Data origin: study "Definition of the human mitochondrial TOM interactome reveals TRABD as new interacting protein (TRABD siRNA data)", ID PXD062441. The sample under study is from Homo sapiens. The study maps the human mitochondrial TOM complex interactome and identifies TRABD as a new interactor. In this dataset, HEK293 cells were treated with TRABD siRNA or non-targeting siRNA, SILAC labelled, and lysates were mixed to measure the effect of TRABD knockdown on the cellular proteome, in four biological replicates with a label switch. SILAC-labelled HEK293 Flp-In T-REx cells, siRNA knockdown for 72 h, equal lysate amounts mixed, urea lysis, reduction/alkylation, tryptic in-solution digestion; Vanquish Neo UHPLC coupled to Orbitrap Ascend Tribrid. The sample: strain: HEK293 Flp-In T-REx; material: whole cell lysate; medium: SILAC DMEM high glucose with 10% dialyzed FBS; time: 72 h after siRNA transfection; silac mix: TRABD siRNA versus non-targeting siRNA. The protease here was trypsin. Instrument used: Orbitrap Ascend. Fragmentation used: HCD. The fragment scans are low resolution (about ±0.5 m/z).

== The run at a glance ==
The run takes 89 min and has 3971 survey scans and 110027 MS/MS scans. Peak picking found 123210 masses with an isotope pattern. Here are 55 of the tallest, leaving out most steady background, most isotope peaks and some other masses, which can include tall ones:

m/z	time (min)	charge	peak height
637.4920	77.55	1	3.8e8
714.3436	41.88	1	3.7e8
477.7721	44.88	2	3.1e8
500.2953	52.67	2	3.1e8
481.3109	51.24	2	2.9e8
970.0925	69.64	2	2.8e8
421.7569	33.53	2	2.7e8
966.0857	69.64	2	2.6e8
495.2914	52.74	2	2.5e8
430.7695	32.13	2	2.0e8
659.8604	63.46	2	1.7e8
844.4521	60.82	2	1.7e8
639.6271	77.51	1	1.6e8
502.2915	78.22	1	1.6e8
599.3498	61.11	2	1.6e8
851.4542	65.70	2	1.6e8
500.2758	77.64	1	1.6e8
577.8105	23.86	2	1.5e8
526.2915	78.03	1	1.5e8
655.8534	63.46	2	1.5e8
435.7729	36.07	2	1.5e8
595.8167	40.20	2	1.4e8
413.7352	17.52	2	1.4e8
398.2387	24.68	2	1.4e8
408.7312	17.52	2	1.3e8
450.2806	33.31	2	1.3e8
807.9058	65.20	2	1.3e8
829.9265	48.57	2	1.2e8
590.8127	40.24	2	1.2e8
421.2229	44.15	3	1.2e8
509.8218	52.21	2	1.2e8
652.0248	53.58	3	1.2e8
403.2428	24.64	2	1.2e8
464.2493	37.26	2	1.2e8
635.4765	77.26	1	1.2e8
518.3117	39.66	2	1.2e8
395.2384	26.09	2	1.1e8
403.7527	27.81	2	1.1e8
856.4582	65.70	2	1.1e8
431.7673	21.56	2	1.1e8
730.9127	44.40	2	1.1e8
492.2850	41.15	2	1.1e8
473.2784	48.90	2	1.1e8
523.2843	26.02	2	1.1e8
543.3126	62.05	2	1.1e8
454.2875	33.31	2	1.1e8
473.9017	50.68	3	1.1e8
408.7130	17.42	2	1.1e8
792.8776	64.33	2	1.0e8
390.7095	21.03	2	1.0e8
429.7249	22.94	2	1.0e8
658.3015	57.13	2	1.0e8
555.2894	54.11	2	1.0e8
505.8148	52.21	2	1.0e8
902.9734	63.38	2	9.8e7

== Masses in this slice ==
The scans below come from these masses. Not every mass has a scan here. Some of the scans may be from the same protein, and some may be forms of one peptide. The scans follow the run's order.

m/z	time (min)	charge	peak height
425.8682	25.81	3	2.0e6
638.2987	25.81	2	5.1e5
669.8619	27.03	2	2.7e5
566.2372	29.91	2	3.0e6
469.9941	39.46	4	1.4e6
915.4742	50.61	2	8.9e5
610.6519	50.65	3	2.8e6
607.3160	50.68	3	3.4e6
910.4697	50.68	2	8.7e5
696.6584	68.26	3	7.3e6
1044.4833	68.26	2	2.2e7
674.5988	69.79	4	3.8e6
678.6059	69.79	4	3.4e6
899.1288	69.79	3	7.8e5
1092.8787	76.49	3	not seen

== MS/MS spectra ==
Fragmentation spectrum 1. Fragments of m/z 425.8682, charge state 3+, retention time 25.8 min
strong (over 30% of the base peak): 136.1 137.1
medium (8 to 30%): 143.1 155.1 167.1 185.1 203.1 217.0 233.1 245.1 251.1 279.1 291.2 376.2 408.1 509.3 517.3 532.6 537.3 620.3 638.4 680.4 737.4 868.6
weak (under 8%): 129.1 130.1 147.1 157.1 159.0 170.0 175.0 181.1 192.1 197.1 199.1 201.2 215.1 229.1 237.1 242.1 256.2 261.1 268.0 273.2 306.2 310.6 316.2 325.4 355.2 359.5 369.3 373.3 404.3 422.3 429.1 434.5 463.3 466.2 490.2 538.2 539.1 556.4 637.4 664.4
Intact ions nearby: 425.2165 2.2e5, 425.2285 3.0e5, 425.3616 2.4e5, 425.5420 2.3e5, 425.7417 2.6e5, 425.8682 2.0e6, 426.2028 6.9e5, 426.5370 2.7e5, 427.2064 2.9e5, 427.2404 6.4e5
Peaks accounted for: 155.1 [y_1], 291.2 [y_2], 422.3 [y_3], 509.3 [y_4], 638.4 [y_5], 737.4 [y_6], 369.3 [y_6^2], 868.6 [y_7], 279.1 [b_2], 408.1 [b_3], 273.2 [y_2-H2O], 404.3 [y_3-H2O], 261.1 [b_2-H2O], 251.1 [a_2], 620.3 [y_5-H2O or b_5-H2O], 136.1 [imm. Y]
Hits:
1. YDEMVESMK[+8.0142]K[+8.0142]: 99%

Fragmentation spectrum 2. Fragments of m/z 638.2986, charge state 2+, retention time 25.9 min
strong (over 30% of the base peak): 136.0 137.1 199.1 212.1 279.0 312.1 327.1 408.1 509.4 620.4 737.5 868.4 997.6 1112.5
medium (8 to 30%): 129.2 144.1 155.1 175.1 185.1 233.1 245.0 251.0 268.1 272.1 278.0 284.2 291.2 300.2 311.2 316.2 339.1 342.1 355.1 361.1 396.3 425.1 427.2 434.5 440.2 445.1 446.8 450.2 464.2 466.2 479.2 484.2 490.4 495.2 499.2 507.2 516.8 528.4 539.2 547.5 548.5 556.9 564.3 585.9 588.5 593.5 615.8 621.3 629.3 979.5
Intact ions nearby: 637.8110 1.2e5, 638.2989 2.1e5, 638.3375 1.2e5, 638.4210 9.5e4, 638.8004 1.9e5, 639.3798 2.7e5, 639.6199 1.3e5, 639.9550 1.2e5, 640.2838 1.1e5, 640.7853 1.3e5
Same neutral mass as scan 1, at another charge and at about the same time. Recurring here: scan 1's b_2, b_3, y_1, y_2, y_4, y_6 and y_7.
Peaks accounted for: 155.1 [y_1], 291.2 [y_2], 509.4 [y_4], 737.5 [y_6], 868.4 [y_7], 997.6 [y_8], 499.2 [y_8^2], 1112.5 [y_9], 556.9 [y_9^2], 279.0 [b_2], 408.1 [b_3], 539.2 [b_4], 251.0 [a_2], 629.3 [p-H2O^2]
Hits:
1. YDEMVESMK[+8.0142]K[+8.0142]: 99%

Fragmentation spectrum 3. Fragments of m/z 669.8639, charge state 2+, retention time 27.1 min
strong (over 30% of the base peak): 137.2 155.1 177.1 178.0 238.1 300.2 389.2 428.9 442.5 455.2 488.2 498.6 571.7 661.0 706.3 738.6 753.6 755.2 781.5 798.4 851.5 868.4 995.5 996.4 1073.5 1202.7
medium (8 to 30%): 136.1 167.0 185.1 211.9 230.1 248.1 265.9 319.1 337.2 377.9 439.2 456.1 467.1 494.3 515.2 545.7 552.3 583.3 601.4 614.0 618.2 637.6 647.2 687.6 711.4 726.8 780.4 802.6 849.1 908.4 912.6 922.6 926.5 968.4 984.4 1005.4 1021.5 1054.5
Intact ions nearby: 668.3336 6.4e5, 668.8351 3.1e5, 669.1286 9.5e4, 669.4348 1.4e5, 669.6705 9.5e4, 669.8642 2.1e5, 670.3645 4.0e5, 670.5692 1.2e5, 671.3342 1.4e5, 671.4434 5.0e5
Peaks accounted for: 155.1 [y_1], 389.2 [y_3], 488.2 [y_4], 601.4 [y_5], 1073.5 [y_10], 1202.7 [y_11], 337.2 [b_3], 851.5 [b_8], 1021.5 [b_10], 137.2 [y_1-H2O], 300.2 [y_2-H2O], 583.3 [y_5-H2O], 248.1 [b_2-H2O], 319.1 [b_3-H2O], 238.1 [a_2], 661.0 [p-H2O^2], 136.1 [imm. Y]
Hits:
1. K[+8.0142]EAAENSLVAYK[+8.0142]: 99%

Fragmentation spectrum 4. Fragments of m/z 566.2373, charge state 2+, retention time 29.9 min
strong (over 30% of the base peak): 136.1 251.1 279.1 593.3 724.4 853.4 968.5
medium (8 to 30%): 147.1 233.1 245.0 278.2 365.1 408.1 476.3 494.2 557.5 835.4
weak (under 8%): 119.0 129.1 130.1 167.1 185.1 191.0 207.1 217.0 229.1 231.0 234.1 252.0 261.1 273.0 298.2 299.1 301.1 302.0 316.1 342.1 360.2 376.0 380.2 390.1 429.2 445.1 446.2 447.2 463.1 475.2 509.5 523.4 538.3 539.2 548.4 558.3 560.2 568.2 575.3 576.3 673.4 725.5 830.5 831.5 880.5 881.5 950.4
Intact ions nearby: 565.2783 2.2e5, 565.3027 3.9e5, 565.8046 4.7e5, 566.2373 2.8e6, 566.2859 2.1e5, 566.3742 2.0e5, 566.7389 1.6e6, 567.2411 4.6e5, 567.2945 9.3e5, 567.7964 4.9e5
Relative to scan 2, the neutral mass is about 144.12 Da lighter. Recurring here: that scan's b_2, b_3 and b_4. Shifted by that mass: scan 2's y_2 to 147.1 (y_1 here), y_4 to 365.1 (y_3 here), y_6 to 593.3 (y_5 here), y_7 to 724.4 (y_6 here), y_8 to 853.4 (y_7 here).
Peaks accounted for: 147.1 [y_1], 278.2 [y_2], 365.1 [y_3], 494.2 [y_4], 593.3 [y_5], 724.4 [y_6], 853.4 [y_7], 968.5 [y_8], 279.1 [b_2], 408.1 [b_3], 539.2 [b_4], 129.1 [y_1-H2O], 476.3 [y_4-H2O], 575.3 [y_5-H2O], 576.3 [y_5-NH3], 835.4 [y_7-H2O], 950.4 [y_8-H2O], 390.1 [b_3-H2O], 251.1 [a_2], 380.2 [a_3], 557.5 [p-H2O^2], 725.5 [y_6+i]
Hits:
1. YDEMVESMK: 99%

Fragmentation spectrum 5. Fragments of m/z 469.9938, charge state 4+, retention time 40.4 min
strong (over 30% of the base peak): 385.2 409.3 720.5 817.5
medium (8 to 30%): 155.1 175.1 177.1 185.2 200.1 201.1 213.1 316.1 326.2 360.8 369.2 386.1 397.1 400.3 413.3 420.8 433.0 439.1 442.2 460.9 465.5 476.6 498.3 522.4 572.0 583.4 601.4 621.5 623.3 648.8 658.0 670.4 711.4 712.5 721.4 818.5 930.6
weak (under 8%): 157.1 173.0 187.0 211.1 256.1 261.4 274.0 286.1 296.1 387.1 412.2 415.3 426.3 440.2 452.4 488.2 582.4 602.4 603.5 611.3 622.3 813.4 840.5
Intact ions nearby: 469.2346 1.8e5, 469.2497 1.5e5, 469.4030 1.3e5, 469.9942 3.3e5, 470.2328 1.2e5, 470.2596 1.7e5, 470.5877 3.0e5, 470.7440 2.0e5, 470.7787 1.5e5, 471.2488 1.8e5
Peaks accounted for: 175.1 [y_1], 385.2 [y_3], 522.4 [y_4], 623.3 [y_5], 720.5 [y_6], 360.8 [y_6^2], 817.5 [y_7], 409.3 [y_7^2], 930.6 [y_8], 200.1 [b_2], 157.1 [y_1-H2O], 386.1 [y_3+i], 721.4 [y_6+i]
Hits:
1. [+57.0215]-AASDIAMTELPPTHPIR: 65%
2. AASDIAM[+57.0215]TELPPTHPIR: 10%
3. none of these: 25%

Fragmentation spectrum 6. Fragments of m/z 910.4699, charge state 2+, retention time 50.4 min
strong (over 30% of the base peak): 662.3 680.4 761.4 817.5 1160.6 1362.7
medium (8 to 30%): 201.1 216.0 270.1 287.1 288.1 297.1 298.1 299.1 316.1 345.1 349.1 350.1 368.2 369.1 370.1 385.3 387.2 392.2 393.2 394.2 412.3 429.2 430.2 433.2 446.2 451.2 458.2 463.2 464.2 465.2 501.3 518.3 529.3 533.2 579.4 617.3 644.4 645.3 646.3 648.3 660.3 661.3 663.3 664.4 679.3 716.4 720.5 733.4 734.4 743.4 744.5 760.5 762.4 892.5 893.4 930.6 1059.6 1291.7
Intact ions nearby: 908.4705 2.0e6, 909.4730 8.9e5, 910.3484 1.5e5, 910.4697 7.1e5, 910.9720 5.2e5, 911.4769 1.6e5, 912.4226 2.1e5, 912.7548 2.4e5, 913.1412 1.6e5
Peaks accounted for: 385.3 [y_3], 720.5 [y_6], 817.5 [y_7], 930.6 [y_8], 1059.6 [y_9], 1160.6 [y_10], 1291.7 [y_11], 1362.7 [y_12], 345.1 [b_4], 458.2 [b_5], 529.3 [b_6], 660.3 [b_7], 761.4 [b_8], 743.4 [b_8-H2O], 430.2 [a_5], 501.3 [a_6], 762.4 [b_8+i]
Hits:
1. AASDIAMTELPPTHPIR: 99%

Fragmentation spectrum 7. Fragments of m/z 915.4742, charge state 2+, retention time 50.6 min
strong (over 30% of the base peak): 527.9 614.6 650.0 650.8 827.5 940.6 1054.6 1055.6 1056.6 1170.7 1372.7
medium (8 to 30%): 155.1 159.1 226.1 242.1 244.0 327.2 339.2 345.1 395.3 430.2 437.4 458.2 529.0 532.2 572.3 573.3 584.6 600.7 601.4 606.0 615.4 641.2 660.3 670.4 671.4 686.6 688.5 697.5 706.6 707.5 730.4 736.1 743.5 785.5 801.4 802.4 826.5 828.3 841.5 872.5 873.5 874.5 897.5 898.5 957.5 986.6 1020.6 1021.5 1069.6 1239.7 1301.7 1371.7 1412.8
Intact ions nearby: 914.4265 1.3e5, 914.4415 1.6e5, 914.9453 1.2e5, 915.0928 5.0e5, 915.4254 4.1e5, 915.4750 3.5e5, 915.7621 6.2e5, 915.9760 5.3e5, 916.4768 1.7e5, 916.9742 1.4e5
Against scan 6, the neutral mass is about 10.01 Da heavier. The peaks in common include that scan's b_4, b_5 and b_7. Shifted by that mass: that scan's y_3 to 395.3, y_6 to 730.4, y_7 to 827.5, y_8 to 940.6, y_9 to 1069.6.
Peaks accounted for: 395.3 [y_3], 532.2 [y_4], 730.4 [y_6], 827.5 [y_7], 940.6 [y_8], 1069.6 [y_9], 1170.7 [y_10], 1301.7 [y_11], 1372.7 [y_12], 345.1 [b_4], 458.2 [b_5], 660.3 [b_7], 327.2 [b_4-H2O], 872.5 [b_9-H2O], 430.2 [a_5], 743.5 [y_13^2 or b_8-H2O], 828.3 [y_7+i]
Hits:
1. AASDIAMTELPPTHPIR[+10.0083]: 99%

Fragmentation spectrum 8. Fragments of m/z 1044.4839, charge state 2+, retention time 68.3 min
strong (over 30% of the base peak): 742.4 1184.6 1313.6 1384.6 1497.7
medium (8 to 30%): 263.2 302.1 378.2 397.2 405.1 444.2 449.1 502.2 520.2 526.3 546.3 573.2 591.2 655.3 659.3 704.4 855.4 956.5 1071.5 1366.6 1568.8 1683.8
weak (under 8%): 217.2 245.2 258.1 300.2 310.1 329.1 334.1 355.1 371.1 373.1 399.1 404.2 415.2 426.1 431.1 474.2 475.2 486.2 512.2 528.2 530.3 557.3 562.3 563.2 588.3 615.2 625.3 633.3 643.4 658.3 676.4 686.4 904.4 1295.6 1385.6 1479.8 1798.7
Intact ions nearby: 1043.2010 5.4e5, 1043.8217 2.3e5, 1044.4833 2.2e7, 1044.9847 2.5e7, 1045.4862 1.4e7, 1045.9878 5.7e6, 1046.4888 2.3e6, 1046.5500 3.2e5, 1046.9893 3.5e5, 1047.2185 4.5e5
Peaks accounted for: 310.1 [y_2], 397.2 [y_3], 526.3 [y_4], 655.3 [y_5], 742.4 [y_6], 855.4 [y_7], 956.5 [y_8], 1071.5 [y_9], 1184.6 [y_10], 1313.6 [y_11], 1384.6 [y_12], 1497.7 [y_13], 1568.8 [y_14], 1683.8 [y_15], 405.1 [b_4], 520.2 [b_5], 591.2 [b_6], 704.4 [b_7], 904.4 [b_9], 1295.6 [y_11-H2O], 1366.6 [y_12-H2O], 1479.8 [y_13-H2O], 502.2 [b_5-H2O], 573.2 [b_6-H2O], 686.4 [b_7-H2O], 563.2 [a_6], 676.4 [a_7], 1385.6 [y_12+i]
Hits:
1. AAFDDAIAELDTLSEESYK: 99%

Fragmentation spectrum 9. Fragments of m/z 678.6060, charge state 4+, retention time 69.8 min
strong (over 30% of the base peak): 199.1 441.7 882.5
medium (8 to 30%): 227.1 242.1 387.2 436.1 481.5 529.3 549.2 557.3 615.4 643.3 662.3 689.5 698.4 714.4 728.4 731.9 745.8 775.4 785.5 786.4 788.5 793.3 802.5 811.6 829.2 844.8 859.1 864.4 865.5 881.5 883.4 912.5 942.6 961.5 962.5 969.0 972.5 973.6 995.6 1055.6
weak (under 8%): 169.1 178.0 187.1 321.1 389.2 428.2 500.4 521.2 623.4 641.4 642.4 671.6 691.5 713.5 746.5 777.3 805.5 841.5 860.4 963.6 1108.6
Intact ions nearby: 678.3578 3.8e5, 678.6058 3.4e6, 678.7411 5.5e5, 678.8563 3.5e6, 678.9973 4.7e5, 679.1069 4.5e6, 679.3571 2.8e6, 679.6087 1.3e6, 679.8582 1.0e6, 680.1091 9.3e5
Peaks accounted for: 242.1 [y_2], 428.2 [y_4], 529.3 [y_5], 643.3 [y_6], 714.4 [y_7], 785.5 [y_8], 882.5 [y_9], 441.7 [y_9^2], 995.6 [y_10], 1108.6 [y_11], 623.4 [y_12^2], 691.5 [y_13^2], 805.5 [y_15^2], 912.5 [y_17^2], 969.0 [y_18^2], 829.2 [y_22^3], 227.1 [b_2], 387.2 [b_3], 662.3 [b_5], 775.4 [b_6], 802.5 [b_13^2], 859.1 [b_14^2], 864.4 [y_9-H2O], 199.1 [a_2], 786.4 [y_8+i], 883.4 [y_9+i]
Hits:
1. LIC[+57.0215]C[+57.0215]DILDVLDK[+8.0142]HLIPAANTGESK[+8.0142]: 99%

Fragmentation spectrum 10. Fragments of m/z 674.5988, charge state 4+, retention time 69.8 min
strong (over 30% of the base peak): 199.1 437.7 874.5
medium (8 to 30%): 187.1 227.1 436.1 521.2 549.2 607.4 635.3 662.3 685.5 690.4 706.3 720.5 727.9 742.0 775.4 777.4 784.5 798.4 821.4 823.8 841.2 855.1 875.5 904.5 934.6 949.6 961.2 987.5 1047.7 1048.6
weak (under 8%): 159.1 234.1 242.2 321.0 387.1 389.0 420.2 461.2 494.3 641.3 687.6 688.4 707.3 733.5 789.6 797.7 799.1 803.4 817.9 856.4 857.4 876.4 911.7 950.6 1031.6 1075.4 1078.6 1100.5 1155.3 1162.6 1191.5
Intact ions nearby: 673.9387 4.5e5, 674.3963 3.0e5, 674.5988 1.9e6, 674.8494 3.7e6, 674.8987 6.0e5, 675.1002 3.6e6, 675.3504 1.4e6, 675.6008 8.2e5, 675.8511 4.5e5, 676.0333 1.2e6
Against scan 9, the neutral mass is about 16.03 Da lighter. Recurring here: scan 9's b_2, b_3, b_5 and b_6. Shifted by that mass, divided by the ion's charge: that scan's y_15^2 to 797.7, y_17^2 to 904.5, y_18^2 to 961.2, y_22^3 to 823.8.
Peaks accounted for: 234.1 [y_2], 420.2 [y_4], 521.2 [y_5], 635.3 [y_6], 706.3 [y_7], 777.4 [y_8], 874.5 [y_9], 437.7 [y_9^2], 987.5 [y_10], 1100.5 [y_11], 797.7 [y_15^2], 904.5 [y_17^2], 961.2 [y_18^2], 1075.4 [y_20^2], 1155.3 [y_21^2], 823.8 [y_22^3], 227.1 [b_2], 387.1 [b_3], 662.3 [b_5], 775.4 [b_6], 798.4 [b_13^2], 855.1 [b_14^2], 911.7 [b_15^2], 821.4 [b_22^3], 688.4 [y_7-H2O], 856.4 [y_9-H2O], 857.4 [y_9-NH3], 199.1 [a_2], 707.3 [y_7+i], 875.5 [y_9+i]
Hits:
1. LIC[+57.0215]C[+57.0215]DILDVLDKHLIPAANTGESK: 99%

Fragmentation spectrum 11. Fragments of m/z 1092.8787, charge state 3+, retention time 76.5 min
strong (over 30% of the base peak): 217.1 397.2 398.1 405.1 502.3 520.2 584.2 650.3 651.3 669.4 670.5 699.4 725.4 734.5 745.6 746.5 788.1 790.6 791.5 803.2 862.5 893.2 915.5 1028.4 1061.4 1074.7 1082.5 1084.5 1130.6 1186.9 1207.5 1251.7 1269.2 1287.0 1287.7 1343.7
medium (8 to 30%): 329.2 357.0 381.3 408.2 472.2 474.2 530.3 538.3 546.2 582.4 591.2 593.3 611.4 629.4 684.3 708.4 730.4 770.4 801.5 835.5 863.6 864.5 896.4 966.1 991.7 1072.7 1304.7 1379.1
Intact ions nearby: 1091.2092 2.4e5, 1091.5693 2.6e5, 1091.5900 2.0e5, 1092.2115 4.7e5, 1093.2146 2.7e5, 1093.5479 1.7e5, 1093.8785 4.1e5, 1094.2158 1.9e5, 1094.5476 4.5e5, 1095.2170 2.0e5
Compared with scan 8, the neutral mass is about 1188.66 Da heavier. Shared peaks include scan 8's b_4, b_5 and b_6.
Peaks accounted for: 1084.5 [y_9], 966.1 [y_16^2], 1130.6 [y_19^2], 1186.9 [y_20^2], 1251.7 [y_21^2], 1287.0 [y_22^2], 1343.7 [y_23^2], 1379.1 [y_24^2], 405.1 [b_4], 520.2 [b_5], 591.2 [b_6], 708.4 [b_14-H2O^2], 896.4 [y_7 or y_23^3]
Hits:
1. AAFDDAIAELDTLSEESYK[+8.0142]DSTLIMQLLR[+10.0083]: 90%

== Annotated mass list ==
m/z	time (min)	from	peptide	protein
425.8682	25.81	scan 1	YDEMVESMK[+8.0142]K[+8.0142]	YWHAE
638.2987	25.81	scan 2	YDEMVESMK[+8.0142]K[+8.0142]	YWHAE
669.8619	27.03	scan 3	K[+8.0142]EAAENSLVAYK[+8.0142]	YWHAE
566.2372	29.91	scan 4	YDEMVESMK	YWHAE
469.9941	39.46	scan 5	[+57.0215]-AASDIAMTELPPTHPIR (uncertain)	YWHAE, if the peptide is right
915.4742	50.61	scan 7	AASDIAMTELPPTHPIR[+10.0083]	YWHAE
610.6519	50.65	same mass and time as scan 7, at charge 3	AASDIAMTELPPTHPIR[+10.0083]	YWHAE
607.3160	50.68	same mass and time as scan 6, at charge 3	AASDIAMTELPPTHPIR	YWHAE
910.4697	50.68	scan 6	AASDIAMTELPPTHPIR	YWHAE
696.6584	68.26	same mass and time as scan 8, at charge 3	AAFDDAIAELDTLSEESYK	YWHAE
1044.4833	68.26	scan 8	AAFDDAIAELDTLSEESYK	YWHAE
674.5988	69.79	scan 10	LIC[+57.0215]C[+57.0215]DILDVLDKHLIPAANTGESK	YWHAE
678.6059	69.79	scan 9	LIC[+57.0215]C[+57.0215]DILDVLDK[+8.0142]HLIPAANTGESK[+8.0142]	YWHAE
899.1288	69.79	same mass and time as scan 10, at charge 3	LIC[+57.0215]C[+57.0215]DILDVLDKHLIPAANTGESK	YWHAE
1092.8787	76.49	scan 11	AAFDDAIAELDTLSEESYK[+8.0142]DSTLIMQLLR[+10.0083]	YWHAE

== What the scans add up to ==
- Scans 1, 2, 3, 4, 6, 7, 8, 9, 10 and 11: 7 peptides of 14-3-3 protein epsilon (YWHAE, P62258). These scans cover residues 20-29, 95-118, 142-170 and 197-225 of its 255 residues. Scan 5 may belong here too.